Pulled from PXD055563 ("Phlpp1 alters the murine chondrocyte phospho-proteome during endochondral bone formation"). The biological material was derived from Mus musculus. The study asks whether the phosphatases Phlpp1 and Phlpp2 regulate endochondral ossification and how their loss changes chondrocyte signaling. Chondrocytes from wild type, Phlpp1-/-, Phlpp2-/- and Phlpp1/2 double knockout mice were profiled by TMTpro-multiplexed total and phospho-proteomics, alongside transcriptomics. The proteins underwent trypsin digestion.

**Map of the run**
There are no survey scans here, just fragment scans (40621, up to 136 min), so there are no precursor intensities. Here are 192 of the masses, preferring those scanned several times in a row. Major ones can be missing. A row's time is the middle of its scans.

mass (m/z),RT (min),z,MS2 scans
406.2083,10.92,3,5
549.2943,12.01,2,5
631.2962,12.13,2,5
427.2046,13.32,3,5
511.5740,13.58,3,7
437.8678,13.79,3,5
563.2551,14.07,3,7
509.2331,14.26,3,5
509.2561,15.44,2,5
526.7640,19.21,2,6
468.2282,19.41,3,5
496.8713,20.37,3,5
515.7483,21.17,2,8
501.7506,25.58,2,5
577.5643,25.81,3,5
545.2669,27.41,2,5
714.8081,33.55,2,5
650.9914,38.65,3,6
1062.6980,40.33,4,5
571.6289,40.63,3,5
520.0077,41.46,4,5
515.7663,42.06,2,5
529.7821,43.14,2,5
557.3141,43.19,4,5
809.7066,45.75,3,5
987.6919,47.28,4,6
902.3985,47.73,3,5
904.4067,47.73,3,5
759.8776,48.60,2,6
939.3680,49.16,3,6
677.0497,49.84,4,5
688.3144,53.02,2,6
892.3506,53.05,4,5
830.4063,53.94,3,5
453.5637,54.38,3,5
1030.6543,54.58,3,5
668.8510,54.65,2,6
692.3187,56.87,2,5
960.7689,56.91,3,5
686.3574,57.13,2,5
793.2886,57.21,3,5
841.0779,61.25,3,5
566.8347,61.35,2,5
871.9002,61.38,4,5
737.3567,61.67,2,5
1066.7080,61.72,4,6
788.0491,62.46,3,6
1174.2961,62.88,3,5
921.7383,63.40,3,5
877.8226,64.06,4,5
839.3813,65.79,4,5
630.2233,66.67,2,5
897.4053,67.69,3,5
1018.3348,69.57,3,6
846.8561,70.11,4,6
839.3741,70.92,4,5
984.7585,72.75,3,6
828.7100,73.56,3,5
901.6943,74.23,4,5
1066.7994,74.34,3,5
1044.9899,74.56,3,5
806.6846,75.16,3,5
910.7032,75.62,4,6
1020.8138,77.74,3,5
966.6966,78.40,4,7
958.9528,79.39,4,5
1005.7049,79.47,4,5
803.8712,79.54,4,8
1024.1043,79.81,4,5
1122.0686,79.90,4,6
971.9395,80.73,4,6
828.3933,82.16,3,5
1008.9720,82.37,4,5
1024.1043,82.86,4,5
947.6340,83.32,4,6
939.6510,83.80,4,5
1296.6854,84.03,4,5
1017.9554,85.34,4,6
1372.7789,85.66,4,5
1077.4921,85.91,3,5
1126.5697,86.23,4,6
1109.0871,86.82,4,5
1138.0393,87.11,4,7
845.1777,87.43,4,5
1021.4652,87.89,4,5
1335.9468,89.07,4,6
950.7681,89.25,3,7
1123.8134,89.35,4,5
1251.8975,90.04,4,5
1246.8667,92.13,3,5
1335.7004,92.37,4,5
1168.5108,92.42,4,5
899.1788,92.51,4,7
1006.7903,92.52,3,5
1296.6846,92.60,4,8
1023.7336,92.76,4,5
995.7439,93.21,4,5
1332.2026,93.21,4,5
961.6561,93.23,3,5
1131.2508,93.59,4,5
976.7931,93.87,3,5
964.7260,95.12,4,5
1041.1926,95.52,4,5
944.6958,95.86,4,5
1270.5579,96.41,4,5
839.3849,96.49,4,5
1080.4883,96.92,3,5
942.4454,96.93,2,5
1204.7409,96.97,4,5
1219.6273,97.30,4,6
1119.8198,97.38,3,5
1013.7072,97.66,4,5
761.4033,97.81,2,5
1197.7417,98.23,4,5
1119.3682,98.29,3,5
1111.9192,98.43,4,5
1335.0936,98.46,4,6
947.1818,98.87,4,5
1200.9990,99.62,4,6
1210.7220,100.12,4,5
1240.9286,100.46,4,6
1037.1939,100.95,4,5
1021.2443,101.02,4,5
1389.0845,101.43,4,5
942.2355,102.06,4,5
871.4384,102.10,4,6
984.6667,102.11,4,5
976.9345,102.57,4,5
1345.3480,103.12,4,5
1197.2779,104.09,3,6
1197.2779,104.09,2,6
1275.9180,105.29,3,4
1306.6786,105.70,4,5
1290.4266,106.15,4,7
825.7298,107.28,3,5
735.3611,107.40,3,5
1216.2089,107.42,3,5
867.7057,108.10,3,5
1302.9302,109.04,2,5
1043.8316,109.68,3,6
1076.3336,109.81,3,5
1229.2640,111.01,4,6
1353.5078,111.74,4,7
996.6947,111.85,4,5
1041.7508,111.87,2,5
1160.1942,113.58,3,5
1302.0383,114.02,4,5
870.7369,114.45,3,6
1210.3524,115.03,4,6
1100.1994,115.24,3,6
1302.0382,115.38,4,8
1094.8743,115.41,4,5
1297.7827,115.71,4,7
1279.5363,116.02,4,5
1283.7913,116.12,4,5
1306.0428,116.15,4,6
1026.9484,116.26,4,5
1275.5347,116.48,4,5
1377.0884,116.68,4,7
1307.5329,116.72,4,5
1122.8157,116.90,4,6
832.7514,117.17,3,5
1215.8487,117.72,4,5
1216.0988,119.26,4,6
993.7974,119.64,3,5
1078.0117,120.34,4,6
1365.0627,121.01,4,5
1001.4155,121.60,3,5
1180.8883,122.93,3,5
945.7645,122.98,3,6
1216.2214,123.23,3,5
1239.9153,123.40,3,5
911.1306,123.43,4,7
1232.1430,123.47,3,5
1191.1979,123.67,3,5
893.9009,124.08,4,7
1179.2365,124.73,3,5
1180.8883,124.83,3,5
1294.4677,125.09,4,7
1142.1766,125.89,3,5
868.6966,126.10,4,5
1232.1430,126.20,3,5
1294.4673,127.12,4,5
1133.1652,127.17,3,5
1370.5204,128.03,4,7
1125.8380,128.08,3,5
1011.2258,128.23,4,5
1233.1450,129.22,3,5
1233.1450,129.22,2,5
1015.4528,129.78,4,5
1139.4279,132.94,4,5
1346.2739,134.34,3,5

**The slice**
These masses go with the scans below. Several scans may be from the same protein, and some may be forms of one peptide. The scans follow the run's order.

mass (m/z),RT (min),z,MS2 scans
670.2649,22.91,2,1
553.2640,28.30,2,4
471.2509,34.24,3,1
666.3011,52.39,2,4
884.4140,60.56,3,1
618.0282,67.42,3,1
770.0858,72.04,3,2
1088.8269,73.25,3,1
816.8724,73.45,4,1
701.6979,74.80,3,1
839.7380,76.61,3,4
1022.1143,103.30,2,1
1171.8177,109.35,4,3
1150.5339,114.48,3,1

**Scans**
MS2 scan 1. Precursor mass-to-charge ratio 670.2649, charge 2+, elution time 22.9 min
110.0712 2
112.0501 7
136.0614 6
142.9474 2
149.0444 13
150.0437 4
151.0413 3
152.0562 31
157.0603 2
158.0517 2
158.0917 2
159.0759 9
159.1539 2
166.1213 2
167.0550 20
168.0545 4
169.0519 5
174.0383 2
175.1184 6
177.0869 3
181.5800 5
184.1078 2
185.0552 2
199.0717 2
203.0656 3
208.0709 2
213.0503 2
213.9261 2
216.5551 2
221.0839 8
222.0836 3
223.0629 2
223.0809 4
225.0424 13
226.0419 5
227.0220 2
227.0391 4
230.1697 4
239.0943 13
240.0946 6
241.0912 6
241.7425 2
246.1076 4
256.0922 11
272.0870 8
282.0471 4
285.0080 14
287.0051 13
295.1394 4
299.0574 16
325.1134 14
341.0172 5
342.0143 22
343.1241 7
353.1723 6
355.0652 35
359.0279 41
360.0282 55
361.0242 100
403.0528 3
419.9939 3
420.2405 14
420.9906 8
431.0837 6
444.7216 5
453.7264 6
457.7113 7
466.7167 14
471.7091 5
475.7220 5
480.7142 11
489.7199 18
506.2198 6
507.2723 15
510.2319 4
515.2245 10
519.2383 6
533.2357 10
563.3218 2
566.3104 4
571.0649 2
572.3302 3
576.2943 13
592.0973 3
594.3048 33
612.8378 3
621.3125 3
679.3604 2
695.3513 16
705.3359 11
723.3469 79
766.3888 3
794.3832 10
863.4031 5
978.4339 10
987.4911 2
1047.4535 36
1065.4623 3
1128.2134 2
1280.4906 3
Potential peptides:
1. (+304.21)-DSSEAS(+79.97)DSAS (probable)
2. (+304.21)-DSSEASDS(+79.97)AS (outside chance)
Protein: N-alpha-acetyltransferase 10 (Naa10, Q9QY36)
Peak annotations for the leading candidate:
159.0759 y2-H2O
177.0869 y2
246.1076 y3-H2O
420.2405 b1
507.2723 b2
566.3104 a3
576.2943 b3-H2O
594.3048 b3
695.3513 a4
705.3359 b4-H2O
723.3469 b4
766.3888 a5
794.3832 b5
863.4031 b6-H3PO4
978.4339 b7-H3PO4
1065.4623 b8-H3PO4

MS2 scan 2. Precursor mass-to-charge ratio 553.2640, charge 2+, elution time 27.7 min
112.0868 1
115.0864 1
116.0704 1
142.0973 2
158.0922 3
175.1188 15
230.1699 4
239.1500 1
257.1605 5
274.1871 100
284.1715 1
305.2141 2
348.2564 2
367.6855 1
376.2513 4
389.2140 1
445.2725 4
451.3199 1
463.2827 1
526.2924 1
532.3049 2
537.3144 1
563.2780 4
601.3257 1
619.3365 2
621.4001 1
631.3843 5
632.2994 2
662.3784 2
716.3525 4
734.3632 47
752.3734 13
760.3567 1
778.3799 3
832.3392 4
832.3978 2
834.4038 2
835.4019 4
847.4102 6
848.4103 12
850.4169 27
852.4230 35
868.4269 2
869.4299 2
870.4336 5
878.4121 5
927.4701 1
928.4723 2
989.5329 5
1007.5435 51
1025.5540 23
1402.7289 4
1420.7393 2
Potential peptides:
1. (+304.21)-AS(+79.97)SSDVR (uncertain)
2. (+304.21)-ASSS(+79.97)DVR (outside chance)
3. (+304.21)-ASS(+79.97)SDVR (outside chance)
Protein: Utrophin (Utrn, E9Q6R7)
Peak annotations for the leading candidate:
112.0868 immonium R-NH3
158.0922 y1-NH3
175.1188 y1
257.1605 y2-NH3
274.1871 y2
305.2141 tag ion
348.2564 a1
376.2513 b1
389.2140 y3
445.2725 b2-H3PO4
532.3049 b3-H3PO4
563.2780 y5
619.3365 b4-H3PO4
632.2994 y6-H3PO4
734.3632 b5-H3PO4
832.3392 b5

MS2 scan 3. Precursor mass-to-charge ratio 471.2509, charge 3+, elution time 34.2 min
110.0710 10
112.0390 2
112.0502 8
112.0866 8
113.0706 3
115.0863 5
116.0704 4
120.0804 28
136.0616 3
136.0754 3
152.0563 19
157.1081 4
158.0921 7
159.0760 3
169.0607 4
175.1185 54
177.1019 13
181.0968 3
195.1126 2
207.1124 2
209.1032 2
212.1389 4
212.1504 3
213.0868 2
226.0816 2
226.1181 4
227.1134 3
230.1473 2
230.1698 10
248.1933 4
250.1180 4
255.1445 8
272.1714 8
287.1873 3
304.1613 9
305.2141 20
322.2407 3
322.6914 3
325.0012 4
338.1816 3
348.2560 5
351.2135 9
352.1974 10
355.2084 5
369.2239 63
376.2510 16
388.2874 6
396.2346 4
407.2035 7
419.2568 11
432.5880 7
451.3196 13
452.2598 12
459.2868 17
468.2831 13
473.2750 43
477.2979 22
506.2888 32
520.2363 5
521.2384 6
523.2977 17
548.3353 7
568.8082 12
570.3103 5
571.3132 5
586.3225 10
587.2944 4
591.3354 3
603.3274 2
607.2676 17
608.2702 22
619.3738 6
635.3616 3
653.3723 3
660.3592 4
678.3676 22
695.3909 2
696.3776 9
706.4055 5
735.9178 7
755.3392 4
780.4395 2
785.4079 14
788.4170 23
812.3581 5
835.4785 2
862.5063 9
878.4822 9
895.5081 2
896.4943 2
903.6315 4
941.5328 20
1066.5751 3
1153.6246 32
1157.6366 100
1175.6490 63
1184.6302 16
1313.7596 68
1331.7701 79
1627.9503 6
Potential peptides:
1. (+304.21)-NSISRT(+79.97)PPR (secure)
Protein: Katanin p80 WD40 repeat-containing subunit B1 (Katnb1, Q8BG40)
Peak annotations:
112.0866 immonium R-NH3
157.1081 y1-H2O
158.0921 y1-NH3
175.1185 y1
255.1445 y2-NH3
272.1714 y2
305.2141 tag ion
351.2135 y3-H2O
352.1974 y3-NH3
369.2239 y3
419.2568 b1
452.2598 y4-H3PO4
473.2750 b6-H3PO4++
506.2888 b2
619.3738 b3
695.3909 y6-H3PO4
706.4055 b4
862.5063 b5
895.5081 y8-H3PO4

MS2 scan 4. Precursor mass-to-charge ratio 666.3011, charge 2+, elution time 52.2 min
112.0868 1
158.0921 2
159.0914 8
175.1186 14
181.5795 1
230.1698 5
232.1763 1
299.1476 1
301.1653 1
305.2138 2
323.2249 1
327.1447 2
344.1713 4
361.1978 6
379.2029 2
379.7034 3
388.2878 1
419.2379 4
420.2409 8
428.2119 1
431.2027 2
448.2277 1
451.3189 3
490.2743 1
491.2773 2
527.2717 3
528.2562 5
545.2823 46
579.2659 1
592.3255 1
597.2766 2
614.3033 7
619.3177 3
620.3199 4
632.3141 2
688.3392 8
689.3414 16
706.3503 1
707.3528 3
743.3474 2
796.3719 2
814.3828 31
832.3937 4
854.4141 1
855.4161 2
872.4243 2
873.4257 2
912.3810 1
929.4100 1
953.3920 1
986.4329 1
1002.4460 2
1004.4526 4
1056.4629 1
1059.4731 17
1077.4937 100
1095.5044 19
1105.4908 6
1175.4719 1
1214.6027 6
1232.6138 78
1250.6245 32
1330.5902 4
Potential peptides:
1. (+304.21)-DAES(+79.97)PSWR (secure)
Protein: Unconventional myosin-Ic (Myo1c, Q9WTI7)
Peak annotations:
112.0868 immonium R-NH3
158.0921 y1-NH3
159.0914 immonium W
175.1186 y1
305.2138 tag ion
344.1713 y2-NH3
361.1978 y2
420.2409 b1
431.2027 y3-NH3
448.2277 y3
491.2773 b2
527.2717 y4-H2O
528.2562 y4-NH3
545.2823 y4
592.3255 a3
614.3033 y5-H3PO4
620.3199 b3
689.3414 b4-H3PO4
743.3474 y6-H3PO4
814.3828 y7-H3PO4
873.4257 b6-H3PO4
953.3920 b6-H2O

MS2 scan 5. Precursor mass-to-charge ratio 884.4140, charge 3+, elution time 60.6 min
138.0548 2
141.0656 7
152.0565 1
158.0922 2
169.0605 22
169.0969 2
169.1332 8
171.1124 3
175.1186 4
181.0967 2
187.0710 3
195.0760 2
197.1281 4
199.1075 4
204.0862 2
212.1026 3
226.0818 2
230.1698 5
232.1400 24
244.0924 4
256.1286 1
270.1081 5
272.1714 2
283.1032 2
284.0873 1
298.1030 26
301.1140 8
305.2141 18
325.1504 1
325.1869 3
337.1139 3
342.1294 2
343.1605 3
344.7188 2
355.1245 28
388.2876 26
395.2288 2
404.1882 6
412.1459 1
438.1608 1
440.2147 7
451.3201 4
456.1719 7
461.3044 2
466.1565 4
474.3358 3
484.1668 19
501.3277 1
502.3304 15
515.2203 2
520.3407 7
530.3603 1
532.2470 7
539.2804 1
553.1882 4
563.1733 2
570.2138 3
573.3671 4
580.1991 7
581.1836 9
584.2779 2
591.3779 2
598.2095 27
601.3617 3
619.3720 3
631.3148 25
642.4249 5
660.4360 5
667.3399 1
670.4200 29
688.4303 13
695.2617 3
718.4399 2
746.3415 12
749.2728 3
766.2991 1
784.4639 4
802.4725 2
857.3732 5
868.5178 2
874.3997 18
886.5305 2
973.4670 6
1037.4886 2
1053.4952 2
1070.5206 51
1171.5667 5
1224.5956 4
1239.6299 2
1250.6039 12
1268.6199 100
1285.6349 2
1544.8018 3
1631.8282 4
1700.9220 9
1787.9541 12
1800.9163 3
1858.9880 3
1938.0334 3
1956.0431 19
Potential peptides:
1. (+42.01)-S(+79.97)GEGENPASK(+304.21)PTPVQDVQGDGR (secure)
Protein: Platelet-activating factor acetylhydrolase IB subunit alpha1 (Pafah1b3, Q61205)
Peak annotations:
158.0922 y1-NH3
169.0605 b2-H3PO4
169.0969 PA internal
169.1332 PV-CO internal
171.1124 PT-CO internal
175.1186 y1
181.0967 PT-H2O internal
187.0710 GE internal
197.1281 PV internal
199.1075 PT internal
212.1026 NP internal
226.0818 EN-H2O internal
232.1400 y2
244.0924 EN internal
256.1286 PAS internal
283.1032 GEN-H2O internal
298.1030 b3-H3PO4
301.1140 GEN internal
305.2141 tag ion
325.1869 PVQ internal
343.1605 VQD internal
355.1245 b4-H3PO4
395.2288 PTPV internal
404.1882 y4
440.2147 PVQD internal
484.1668 b5-H3PO4
502.3304 SK(+304.21)-H2O internal
515.2203 y5-NH3
520.3407 SK(+304.21) internal
530.3603 K(+304.21)P internal
532.2470 y5
539.2804 PVQDV internal
573.3671 ASK(+304.21)-H2O internal
591.3779 ASK(+304.21) internal
598.2095 b6-H3PO4
631.3148 y6
667.3399 PVQDVQ internal
688.4303 PASK(+304.21) internal
695.2617 b7-H3PO4
718.4399 SK(+304.21)PT internal
746.3415 y7
766.2991 b8-H3PO4
857.3732 y8-NH3
874.3997 y8
886.5305 PASK(+304.21)PT internal
973.4670 y9
1053.4952 y10-NH3
1070.5206 y10
1171.5667 y11
1250.6039 y12-H2O
1268.6199 y12
1285.6349 b10-H3PO4
1700.9220 y13
1787.9541 y14
1858.9880 y15
1938.0334 y16-H2O
1956.0431 y16

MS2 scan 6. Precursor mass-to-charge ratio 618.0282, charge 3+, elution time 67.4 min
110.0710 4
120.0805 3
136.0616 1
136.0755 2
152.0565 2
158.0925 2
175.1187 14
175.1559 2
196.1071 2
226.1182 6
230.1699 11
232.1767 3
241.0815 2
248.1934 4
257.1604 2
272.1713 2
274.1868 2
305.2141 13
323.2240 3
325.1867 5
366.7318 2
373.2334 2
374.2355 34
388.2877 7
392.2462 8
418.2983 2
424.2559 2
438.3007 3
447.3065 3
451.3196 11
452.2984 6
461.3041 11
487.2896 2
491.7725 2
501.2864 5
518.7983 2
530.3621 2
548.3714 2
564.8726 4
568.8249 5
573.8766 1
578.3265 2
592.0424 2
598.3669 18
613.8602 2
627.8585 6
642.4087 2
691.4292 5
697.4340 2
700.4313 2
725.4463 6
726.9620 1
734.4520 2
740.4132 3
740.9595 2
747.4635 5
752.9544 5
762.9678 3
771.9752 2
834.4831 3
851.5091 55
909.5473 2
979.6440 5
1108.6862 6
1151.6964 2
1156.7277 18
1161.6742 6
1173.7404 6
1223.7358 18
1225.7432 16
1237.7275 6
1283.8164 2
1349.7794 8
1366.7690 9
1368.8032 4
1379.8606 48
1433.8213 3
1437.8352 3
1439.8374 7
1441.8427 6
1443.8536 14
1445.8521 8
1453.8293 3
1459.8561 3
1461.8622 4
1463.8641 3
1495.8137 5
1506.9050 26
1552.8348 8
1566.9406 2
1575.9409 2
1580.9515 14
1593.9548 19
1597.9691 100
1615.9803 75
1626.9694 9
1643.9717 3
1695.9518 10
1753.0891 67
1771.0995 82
Potential peptides:
1. (+304.21)-S(+79.97)PK(+304.21)PGVPQVVR (secure)
Protein: Nucleic acid dioxygenase ALKBH1 (Alkbh1, P0CB42)
Peak annotations:
158.0925 y1-NH3
175.1187 y1
257.1604 y2-NH3
274.1868 y2
305.2141 tag ion
452.2984 b3-H3PO4++
501.2864 b3++
578.3265 b5++
598.3669 y5
627.8585 b6++
642.4087 y9++
691.4292 b8-H3PO4++
697.4340 y6
740.4132 b8++
740.9595 b9-H3PO4++
834.4831 y8-NH3
851.5091 y8
1156.7277 b6-H3PO4
1283.8164 y9

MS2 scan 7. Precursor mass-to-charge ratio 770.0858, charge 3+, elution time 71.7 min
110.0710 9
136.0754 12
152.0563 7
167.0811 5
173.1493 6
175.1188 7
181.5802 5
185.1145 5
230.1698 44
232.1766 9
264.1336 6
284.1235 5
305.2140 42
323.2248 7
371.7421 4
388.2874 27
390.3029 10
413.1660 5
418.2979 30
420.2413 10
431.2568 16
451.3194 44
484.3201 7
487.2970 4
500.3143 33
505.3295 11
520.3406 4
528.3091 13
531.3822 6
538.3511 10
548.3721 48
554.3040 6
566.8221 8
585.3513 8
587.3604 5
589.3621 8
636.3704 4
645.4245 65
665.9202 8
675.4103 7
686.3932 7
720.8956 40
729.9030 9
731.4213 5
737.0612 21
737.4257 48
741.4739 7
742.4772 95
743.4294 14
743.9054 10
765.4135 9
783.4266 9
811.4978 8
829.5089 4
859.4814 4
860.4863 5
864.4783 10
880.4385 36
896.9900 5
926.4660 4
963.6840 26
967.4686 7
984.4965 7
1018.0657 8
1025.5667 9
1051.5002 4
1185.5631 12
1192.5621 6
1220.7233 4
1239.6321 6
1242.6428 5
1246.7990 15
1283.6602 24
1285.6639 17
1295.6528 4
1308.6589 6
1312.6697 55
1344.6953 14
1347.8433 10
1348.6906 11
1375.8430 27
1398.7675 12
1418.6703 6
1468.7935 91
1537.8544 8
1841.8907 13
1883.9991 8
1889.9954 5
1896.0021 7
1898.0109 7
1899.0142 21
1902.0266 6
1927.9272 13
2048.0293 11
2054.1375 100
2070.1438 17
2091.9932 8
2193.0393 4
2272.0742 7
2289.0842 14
Potential peptides:
1. (+304.21)-LSMEDSK(+304.21)S(+79.97)PPPK(+304.21) (probable)
Protein: Regulation of nuclear pre-mRNA domain-containing protein 1B (Rprd1b, Q9CSU0)
Peak annotations:
305.2140 tag ion
371.7421 y4++
390.3029 a1
418.2979 b1
451.3194 y1
505.3295 b2
548.3721 y2
636.3704 b3
645.4245 y3
665.9202 y7-H3PO4++
737.4257 prec-H3PO4+++
742.4772 y4
765.4135 b4
783.4266 b9-H3PO4++
811.4978 y5-H3PO4
880.4385 b5
896.9900 y11-H3PO4++
967.4686 b6
1468.7935 b8-H3PO4

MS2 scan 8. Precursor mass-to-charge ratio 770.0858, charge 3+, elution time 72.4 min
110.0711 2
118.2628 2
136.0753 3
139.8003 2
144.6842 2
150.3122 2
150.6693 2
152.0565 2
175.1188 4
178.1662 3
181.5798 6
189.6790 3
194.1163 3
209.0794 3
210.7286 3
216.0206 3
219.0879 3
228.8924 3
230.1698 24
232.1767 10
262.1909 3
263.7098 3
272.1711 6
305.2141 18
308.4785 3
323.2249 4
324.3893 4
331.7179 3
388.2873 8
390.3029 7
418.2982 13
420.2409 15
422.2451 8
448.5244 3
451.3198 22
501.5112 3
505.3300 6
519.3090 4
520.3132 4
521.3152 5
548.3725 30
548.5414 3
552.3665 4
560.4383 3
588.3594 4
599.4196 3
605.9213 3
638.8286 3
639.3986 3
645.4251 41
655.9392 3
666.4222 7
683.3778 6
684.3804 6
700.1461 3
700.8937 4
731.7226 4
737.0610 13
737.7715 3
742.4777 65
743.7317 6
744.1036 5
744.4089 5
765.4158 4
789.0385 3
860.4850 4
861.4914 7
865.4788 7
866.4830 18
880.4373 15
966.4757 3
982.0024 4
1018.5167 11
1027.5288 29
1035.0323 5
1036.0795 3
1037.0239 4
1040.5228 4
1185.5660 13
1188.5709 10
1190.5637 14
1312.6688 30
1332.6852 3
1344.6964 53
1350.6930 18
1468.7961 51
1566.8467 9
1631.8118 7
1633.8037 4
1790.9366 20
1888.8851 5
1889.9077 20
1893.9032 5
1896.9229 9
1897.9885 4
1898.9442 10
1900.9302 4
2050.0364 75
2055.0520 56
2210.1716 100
Same precursor as scan 7. Shared peaks include scan 7's b1, b2, b4, b5, y1, y2, y3 and y4.
Potential peptides:
1. (+304.21)-LSMEDSK(+304.21)S(+79.97)PPPK(+304.21) (favoured)
2. (+304.21)-LSMEDS(+79.97)K(+304.21)SPPPK(+304.21) (outside chance)
Protein: Regulation of nuclear pre-mRNA domain-containing protein 1B (Rprd1b, Q9CSU0)
Peak annotations for the leading candidate:
305.2141 tag ion
390.3029 a1
418.2982 b1
451.3198 y1
505.3300 b2
548.3725 y2
645.4251 y3
742.4777 y4
765.4158 b4
880.4373 b5
1468.7961 b8-H3PO4

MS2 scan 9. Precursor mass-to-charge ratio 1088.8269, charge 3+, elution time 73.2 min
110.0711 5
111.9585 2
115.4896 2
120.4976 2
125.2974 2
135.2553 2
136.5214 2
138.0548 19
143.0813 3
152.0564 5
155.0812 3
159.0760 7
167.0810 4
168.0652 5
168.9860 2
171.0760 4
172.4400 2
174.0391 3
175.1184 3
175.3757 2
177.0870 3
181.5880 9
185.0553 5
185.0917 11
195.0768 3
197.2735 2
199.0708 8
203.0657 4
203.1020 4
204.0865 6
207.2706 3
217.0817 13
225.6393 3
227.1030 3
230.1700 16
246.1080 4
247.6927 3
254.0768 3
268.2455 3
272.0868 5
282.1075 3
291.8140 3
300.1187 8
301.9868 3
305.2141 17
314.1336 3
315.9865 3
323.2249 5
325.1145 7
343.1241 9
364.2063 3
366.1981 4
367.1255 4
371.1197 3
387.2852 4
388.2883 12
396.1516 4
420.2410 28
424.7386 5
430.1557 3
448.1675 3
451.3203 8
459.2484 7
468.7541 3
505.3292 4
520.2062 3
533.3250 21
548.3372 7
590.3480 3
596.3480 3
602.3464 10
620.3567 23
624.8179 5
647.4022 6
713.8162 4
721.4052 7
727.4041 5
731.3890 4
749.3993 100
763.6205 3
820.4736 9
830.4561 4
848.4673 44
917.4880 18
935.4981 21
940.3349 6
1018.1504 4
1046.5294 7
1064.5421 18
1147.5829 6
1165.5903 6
Potential peptides:
1. (+304.21)-DLSEVSETTESTDVK(+304.21)DSSEASDSAS(+79.97) (outside chance)
2. (+304.21)-DLSEVSETT(+79.97)ESTDVK(+304.21)DSSEASDSAS (outside chance)
3. (+304.21)-DLSEVSETTESTDVK(+304.21)DSS(+79.97)EASDSAS (outside chance)
4. (+304.21)-DLSEVSETTESTDVK(+304.21)DS(+79.97)SEASDSAS (outside chance)
Protein: N-alpha-acetyltransferase 10 (Naa10, Q9QY36), if the peptide is right
Peak annotations for the leading candidate:
159.0760 y2-H3PO4
185.0553 DS-H2O internal
185.0917 TT-H2O internal
199.0708 SE-H2O internal
203.0657 DS internal
203.1020 TT internal
217.0817 SE internal
246.1080 y3-H3PO4
305.2141 tag ion
420.2410 b1
448.1675 y5-H3PO4
505.3292 a2
533.3250 b2
548.3372 K(+304.21)D internal
602.3464 b3-H2O
620.3567 b3
647.4022 DVK(+304.21) internal
721.4052 a4
731.3890 b4-H2O
749.3993 b4
820.4736 a5
830.4561 b5-H2O
848.4673 b5
917.4880 b6-H2O
935.4981 b6
1046.5294 b7-H2O
1064.5421 b7
1147.5829 b8-H2O
1165.5903 b8

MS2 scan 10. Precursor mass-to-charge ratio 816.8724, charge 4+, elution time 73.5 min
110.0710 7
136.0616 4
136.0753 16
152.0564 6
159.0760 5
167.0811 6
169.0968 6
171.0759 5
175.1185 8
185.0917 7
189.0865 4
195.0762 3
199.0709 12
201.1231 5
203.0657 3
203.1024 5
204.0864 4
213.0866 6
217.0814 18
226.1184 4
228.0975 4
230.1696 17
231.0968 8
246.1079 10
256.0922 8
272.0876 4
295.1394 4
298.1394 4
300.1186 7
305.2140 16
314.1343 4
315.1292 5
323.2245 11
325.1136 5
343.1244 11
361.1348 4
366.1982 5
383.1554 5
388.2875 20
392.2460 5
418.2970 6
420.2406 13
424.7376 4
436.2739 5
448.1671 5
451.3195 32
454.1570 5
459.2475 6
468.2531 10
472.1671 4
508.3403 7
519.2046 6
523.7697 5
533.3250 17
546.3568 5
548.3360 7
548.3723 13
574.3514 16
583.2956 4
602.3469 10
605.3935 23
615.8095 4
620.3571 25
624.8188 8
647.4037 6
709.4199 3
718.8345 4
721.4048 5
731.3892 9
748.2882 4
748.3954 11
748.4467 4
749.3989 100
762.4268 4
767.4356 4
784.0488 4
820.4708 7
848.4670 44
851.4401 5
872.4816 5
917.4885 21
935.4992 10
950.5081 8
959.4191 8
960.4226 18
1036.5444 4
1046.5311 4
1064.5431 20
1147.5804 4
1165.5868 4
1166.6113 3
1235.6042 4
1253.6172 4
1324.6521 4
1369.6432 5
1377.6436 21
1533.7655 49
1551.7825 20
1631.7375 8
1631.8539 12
Potential peptides:
1. (+304.21)-DLSEVSETTESTDVK(+304.21)DSSEASDS(+79.97)AS (uncertain)
2. (+304.21)-DLSEVSETTESTDVK(+304.21)DSSEASDSAS(+79.97) (outside chance)
3. (+304.21)-DLSEVSETTESTDVK(+304.21)DSSEAS(+79.97)DSAS (outside chance)
4. (+304.21)-DLSEVSETTESTDVK(+304.21)DS(+79.97)SEASDSAS (outside chance)
Protein: N-alpha-acetyltransferase 10 (Naa10, Q9QY36)
Peak annotations for the leading candidate:
159.0760 y2-H2O
246.1079 y3-H3PO4
305.2140 tag ion
361.1348 y4-H3PO4
392.2460 a1
420.2406 b1
448.1671 y5-H3PO4
519.2046 y6-H3PO4
533.3250 b2
602.3469 b3-H2O
620.3571 b3
647.4037 DVK(+304.21) internal
721.4048 a4
731.3892 b4-H2O
748.4467 TDVK(+304.21) internal
749.3989 b4
762.4268 DVK(+304.21)D internal
820.4708 a5
848.4670 b5
917.4885 b6-H2O
935.4992 b6
1036.5444 a7
1046.5311 b7-H2O
1064.5431 b7
1147.5804 b8-H2O
1165.5868 b8
1324.6521 b19++
1369.6432 y11-H3PO4

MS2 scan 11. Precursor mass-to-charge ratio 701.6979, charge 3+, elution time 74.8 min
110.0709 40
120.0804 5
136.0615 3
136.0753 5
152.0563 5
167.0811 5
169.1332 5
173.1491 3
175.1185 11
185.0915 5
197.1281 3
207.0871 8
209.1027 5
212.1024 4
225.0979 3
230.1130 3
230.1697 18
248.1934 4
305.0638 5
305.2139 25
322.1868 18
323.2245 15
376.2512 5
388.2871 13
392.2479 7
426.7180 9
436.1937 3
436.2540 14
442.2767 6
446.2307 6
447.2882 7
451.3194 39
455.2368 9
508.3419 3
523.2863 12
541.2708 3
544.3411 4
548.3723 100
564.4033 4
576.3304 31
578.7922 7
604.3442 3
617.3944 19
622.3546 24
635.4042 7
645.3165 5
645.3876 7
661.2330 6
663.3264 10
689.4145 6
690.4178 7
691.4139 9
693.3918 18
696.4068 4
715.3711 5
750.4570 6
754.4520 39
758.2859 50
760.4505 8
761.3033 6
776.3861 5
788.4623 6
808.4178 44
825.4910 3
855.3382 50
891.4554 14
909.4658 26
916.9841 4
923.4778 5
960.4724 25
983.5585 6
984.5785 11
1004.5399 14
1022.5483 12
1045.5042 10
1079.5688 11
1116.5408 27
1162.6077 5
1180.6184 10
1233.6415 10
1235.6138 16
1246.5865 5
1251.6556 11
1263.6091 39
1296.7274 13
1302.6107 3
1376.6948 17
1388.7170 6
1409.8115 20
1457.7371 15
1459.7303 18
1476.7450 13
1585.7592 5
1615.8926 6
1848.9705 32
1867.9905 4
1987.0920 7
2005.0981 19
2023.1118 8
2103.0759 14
Potential peptides:
1. (+304.21)-MSVADTLGTAHS(+79.97)PK(+304.21) (secure)
Protein: Probable E3 ubiquitin-protein ligase IRF2BPL (Irf2bpl, Q8K3X4)
Peak annotations:
110.0709 immonium H
209.1027 AH internal
212.1024 GTA-H2O internal
230.1130 GTA internal
305.0638 HS(+79.97) internal
305.2139 tag ion
426.7180 y4++
436.2540 b1
451.3194 y1
523.2863 b2
541.2708 y7++
548.3723 y2
604.3442 b3-H2O
617.3944 y3-H3PO4
622.3546 b3
693.3918 b4
715.3711 y3
754.4520 y4-H3PO4
808.4178 b5
825.4910 y5-H3PO4
891.4554 b6-H2O
909.4658 b6
983.5585 y7-H3PO4
1004.5399 b7-H2O
1022.5483 b7
1079.5688 b8
1162.6077 b9-H2O
1180.6184 b9
1233.6415 b10-H2O
1251.6556 b10
1388.7170 b11
1457.7371 b12-H3PO4
2103.0759 prec

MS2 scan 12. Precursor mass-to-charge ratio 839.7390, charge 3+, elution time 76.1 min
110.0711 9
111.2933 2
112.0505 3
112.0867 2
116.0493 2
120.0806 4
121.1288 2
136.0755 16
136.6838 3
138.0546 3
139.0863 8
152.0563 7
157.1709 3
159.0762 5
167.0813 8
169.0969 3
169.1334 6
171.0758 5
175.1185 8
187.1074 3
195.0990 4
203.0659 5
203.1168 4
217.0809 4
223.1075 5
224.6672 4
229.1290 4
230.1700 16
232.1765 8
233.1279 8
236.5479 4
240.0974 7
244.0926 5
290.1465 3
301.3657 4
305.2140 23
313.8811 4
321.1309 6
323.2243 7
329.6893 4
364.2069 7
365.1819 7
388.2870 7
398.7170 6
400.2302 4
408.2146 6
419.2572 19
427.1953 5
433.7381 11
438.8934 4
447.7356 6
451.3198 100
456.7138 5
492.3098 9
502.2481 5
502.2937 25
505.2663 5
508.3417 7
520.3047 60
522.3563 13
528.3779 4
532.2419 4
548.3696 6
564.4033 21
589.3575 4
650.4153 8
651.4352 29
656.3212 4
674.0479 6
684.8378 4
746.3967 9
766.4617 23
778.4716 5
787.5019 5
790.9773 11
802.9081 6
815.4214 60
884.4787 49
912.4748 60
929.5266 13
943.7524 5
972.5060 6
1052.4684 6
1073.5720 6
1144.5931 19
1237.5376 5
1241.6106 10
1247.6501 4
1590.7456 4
Potential peptides:
1. (+304.21)-NTPES(+79.97)PPYSSGSYDSIK(+304.21) (secure)
Protein: Nucleolar protein 4-like (Nol4l, Q6DIB4)
Peak annotations:
136.0755 immonium Y
203.0659 DS internal
305.2140 tag ion
419.2572 b1
451.3198 y1
492.3098 a2
502.2937 b2-H2O
520.3047 b2
532.2419 PPYSS internal
564.4033 y2
589.3575 a3
651.4352 y3
746.3967 b4
766.4617 y4
802.9081 y12++
815.4214 b5-H3PO4
912.4748 b6-H3PO4
929.5266 y5
1073.5720 y7
1247.6501 y9

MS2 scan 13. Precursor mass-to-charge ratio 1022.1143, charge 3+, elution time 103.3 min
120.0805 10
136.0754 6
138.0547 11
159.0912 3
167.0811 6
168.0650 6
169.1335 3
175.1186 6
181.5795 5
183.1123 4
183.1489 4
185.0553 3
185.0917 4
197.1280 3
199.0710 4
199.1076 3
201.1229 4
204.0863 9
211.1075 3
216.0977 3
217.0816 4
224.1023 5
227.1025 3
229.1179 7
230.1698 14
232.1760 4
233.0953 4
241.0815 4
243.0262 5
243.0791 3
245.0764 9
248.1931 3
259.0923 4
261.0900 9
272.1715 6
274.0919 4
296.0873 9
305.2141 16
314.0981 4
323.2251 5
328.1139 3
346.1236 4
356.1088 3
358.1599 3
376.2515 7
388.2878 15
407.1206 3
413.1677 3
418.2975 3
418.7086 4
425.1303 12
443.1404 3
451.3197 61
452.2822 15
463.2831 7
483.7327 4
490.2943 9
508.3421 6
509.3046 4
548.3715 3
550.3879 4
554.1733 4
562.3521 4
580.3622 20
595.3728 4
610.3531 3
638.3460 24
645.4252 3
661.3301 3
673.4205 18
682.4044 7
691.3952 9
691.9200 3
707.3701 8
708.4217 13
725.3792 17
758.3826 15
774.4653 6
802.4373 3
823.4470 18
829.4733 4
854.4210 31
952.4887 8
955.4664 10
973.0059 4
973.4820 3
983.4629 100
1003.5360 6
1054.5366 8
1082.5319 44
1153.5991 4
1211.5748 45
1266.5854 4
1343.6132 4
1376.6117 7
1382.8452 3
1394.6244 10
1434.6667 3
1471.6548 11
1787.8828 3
Potential peptides: no peptide assigned

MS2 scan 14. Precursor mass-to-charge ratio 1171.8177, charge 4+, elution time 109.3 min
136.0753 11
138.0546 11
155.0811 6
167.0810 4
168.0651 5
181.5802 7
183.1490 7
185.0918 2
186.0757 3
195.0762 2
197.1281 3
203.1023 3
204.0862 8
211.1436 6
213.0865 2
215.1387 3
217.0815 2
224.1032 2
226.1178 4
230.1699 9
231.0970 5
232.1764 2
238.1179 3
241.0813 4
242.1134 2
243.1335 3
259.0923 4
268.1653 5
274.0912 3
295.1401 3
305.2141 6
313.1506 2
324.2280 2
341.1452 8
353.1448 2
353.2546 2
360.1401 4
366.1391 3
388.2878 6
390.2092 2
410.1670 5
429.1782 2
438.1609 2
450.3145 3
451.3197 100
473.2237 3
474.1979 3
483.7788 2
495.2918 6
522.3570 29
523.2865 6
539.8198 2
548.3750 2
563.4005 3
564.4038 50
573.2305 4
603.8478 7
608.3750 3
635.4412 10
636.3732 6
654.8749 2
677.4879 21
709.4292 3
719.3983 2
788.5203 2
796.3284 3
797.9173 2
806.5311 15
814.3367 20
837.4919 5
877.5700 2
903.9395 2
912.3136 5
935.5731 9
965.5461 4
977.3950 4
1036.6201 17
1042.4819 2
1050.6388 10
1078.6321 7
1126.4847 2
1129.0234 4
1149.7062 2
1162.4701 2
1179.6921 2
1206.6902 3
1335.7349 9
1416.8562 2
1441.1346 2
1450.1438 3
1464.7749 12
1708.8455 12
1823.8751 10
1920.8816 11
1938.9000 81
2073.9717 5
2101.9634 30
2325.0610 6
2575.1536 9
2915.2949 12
Potential peptides:
1. (+304.21)-RTFQQIQEEEDDDYPGSYS(+79.97)PQDPSAGPLLTEELIK(+304.21) (favoured)
2. (+304.21)-RTFQQIQEEEDDDYPGS(+79.97)YSPQDPSAGPLLTEELIK(+304.21) (outside chance)
Protein: Regulation of nuclear pre-mRNA domain-containing protein 1B (Rprd1b, Q9CSU0)
Peak annotations for the leading candidate:
136.0753 immonium Y
155.0811 PG internal
167.0810 PS-H2O internal
183.1490 PL-CO internal
185.0918 PS internal
197.1281 LT-H2O internal
203.1023 TE-CO internal
211.1436 PL internal
213.0865 DP internal
215.1387 LT internal
224.1032 PGS-H2O internal
226.1178 PQ internal
231.0970 TE internal
241.0813 EE-H2O internal
242.1134 PGS internal
243.1335 EL internal
259.0923 EE internal
268.1653 GPL internal
305.2141 tag ion
313.1506 PSAG internal
324.2280 PLL internal
341.1452 PQD internal
360.1401 TEE internal
451.3197 y1
473.2237 LTEE internal
523.2865 PSAGPL internal
539.8198 b6++
564.4038 y2
603.8478 b7++
677.4879 y3
709.4292 b3
788.5203 y4-H2O
806.5311 y4
837.4919 b4
935.5731 y5
965.5461 b5
1036.6201 y6
1042.4819 b14-H2O++
1050.6388 a6
1078.6321 b6
1149.7062 y7
1206.6902 b7
1335.7349 b8
1416.8562 y10
1464.7749 b9
1708.8455 b11
1823.8751 b12
1920.8816 b13-H2O
1938.9000 b13
2073.9717 a14
2101.9634 b14
2325.0610 b17-H2O
2575.1536 b19-H3PO4
2915.2949 b22-H3PO4

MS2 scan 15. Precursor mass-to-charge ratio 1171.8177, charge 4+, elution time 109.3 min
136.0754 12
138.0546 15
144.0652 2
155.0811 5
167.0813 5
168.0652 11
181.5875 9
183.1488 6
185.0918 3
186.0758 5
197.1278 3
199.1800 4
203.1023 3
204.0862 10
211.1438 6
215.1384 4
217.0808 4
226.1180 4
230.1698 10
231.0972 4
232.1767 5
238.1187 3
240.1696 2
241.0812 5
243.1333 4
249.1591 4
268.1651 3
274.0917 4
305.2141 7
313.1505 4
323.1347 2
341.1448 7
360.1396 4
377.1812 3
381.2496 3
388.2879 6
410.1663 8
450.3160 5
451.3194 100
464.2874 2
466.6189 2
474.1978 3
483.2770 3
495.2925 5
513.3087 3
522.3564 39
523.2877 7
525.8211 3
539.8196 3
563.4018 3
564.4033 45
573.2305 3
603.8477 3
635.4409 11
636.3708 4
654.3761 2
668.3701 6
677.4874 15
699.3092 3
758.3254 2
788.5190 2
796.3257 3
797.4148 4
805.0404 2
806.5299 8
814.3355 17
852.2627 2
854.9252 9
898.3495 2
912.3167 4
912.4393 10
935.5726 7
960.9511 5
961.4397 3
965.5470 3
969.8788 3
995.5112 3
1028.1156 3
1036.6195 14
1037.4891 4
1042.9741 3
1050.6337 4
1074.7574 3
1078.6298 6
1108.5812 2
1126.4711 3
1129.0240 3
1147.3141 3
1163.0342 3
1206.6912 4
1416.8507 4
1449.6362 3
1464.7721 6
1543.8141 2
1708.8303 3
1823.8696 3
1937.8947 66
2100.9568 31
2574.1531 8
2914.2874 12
Potential peptides:
1. (+304.21)-RTFQQIQEEEDDDYPGS(+79.97)YSPQDPSAGPLLTEELIK(+304.21) (outside chance)
2. (+304.21)-RTFQQIQEEEDDDYPGSYS(+79.97)PQDPSAGPLLTEELIK(+304.21) (outside chance)
3. (+304.21)-RTFQQIQEEEDDDY(+79.97)PGSYSPQDPSAGPLLTEELIK(+304.21) (outside chance)
4. (+304.21)-RTFQQIQEEEDDDYPGSY(+79.97)SPQDPSAGPLLTEELIK(+304.21) (outside chance)
Protein: Regulation of nuclear pre-mRNA domain-containing protein 1B (Rprd1b, Q9CSU0)
Peak annotations for the leading candidate:
136.0754 immonium Y
226.1180 AGP internal
268.1651 GPL internal
305.2141 tag ion
313.1505 SPQ internal
341.1448 PQD internal
360.1396 TEE internal
377.1812 TFQ internal
381.2496 GPLL internal
451.3194 y1
483.2770 b5++
523.2877 PSAGPL internal
539.8196 b6++
564.4033 y2
603.8477 b7++
668.3701 b8++
677.4874 y3
788.5190 y4-H2O
797.4148 b10++
806.5299 y4
854.9252 b11++
912.4393 b12++
935.5726 y5
960.9511 b13-H2O++
961.4397 b13-NH3++
965.5470 b5
1036.6195 y6
1042.9741 b14-NH3++
1050.6337 a6
1078.6298 b6
1147.3141 prec-H3PO4++++
1163.0342 b17-H3PO4++
1206.6912 b7
1416.8507 y10
1464.7721 b9
1708.8303 b11
1823.8696 b12

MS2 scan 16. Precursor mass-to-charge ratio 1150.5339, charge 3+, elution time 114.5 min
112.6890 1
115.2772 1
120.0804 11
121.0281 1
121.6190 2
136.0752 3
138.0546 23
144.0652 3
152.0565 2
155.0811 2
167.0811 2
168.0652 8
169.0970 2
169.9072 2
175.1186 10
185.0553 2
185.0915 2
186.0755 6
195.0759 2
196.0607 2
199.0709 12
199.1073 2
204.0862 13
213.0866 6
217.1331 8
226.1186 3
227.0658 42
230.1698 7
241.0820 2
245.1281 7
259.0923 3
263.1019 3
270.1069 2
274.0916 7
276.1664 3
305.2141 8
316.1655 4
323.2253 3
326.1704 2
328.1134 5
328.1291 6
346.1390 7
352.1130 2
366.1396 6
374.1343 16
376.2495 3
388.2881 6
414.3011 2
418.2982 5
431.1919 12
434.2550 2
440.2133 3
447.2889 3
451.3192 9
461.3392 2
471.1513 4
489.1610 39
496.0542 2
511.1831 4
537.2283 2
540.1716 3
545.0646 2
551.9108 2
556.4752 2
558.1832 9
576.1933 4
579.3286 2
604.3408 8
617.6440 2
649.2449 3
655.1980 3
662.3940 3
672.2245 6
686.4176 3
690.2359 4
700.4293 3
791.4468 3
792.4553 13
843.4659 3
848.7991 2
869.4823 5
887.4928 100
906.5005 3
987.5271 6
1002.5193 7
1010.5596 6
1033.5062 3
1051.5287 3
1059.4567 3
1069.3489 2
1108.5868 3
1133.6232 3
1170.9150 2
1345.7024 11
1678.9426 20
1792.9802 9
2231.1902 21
Potential peptides:
1. (+42.01)-S(+79.97)DFDSNPFADPDLNNPFK(+304.21)DPSVTQVTR (secure)
Protein: Secretory carrier-associated membrane protein 1 (Scamp1, Q8K021)
Peak annotations:
120.0804 immonium F
167.0811 PS-H2O internal
175.1186 y1
185.0915 PS internal
213.0866 DP internal
217.1331 PF-CO internal
227.0658 b2-H3PO4
245.1281 PF internal
263.1019 DF internal
276.1664 y2
305.2141 tag ion
316.1655 PFA internal
326.1704 PDL internal
328.1134 DPD internal
374.1343 b3-H3PO4
431.1919 PFAD internal
440.2133 PDLN internal
489.1610 b4-H3PO4
576.1933 b5-H3PO4
604.3408 y5
690.2359 b6-H3PO4
791.4468 y11++
792.4553 PFK(+304.21)D internal
869.4823 y8-H2O
887.4928 y8
1002.5193 y9
1010.5596 y15++
1678.9426 y12
1792.9802 y13

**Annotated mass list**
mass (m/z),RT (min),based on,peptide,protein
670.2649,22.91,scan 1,(+304.21)-DSSEAS(+79.97)DSAS (site uncertain),Naa10
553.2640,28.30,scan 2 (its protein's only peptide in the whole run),(+304.21)-AS(+79.97)SSDVR (site uncertain),Utrn (rests on one peptide)
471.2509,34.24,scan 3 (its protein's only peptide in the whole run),(+304.21)-NSISRT(+79.97)PPR,Katnb1 (rests on one peptide)
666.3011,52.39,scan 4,(+304.21)-DAES(+79.97)PSWR,Myo1c
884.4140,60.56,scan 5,(+42.01)-S(+79.97)GEGENPASK(+304.21)PTPVQDVQGDGR,Pafah1b3
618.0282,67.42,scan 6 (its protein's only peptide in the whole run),(+304.21)-S(+79.97)PK(+304.21)PGVPQVVR,Alkbh1 (rests on one peptide)
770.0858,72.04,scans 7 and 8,(+304.21)-LSMEDSK(+304.21)S(+79.97)PPPK(+304.21),Rprd1b
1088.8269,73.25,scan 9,(+304.21)-DLSEVSETTESTDVK(+304.21)DSSEASDSAS(+79.97) (only a guess),"Naa10, if the peptide is right"
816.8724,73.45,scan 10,(+304.21)-DLSEVSETTESTDVK(+304.21)DSSEASDS(+79.97)AS (site uncertain),Naa10
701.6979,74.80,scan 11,(+304.21)-MSVADTLGTAHS(+79.97)PK(+304.21),Irf2bpl
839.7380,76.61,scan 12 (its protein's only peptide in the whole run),(+304.21)-NTPES(+79.97)PPYSSGSYDSIK(+304.21),Nol4l (rests on one peptide)
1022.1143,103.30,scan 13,unlabelled,-
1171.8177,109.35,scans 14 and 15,(+304.21)-RTFQQIQEEEDDDYPGSYS(+79.97)PQDPSAGPLLTEELIK(+304.21) (site uncertain),Rprd1b
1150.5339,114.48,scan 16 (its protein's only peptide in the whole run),(+42.01)-S(+79.97)DFDSNPFADPDLNNPFK(+304.21)DPSVTQVTR,Scamp1 (rests on one peptide)

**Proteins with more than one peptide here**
- Scans 1 and 10: 2 peptides of N-alpha-acetyltransferase 10 (Naa10, Q9QY36). These scans cover residues 211-235 of its 235 residues. Scan 9 may belong here too.
- Scans 7, 8, 14 and 15: 2 peptides of Regulation of nuclear pre-mRNA domain-containing protein 1B (Rprd1b, Q9CSU0). These scans cover residues 127-138 and 148-182 of its 326 residues.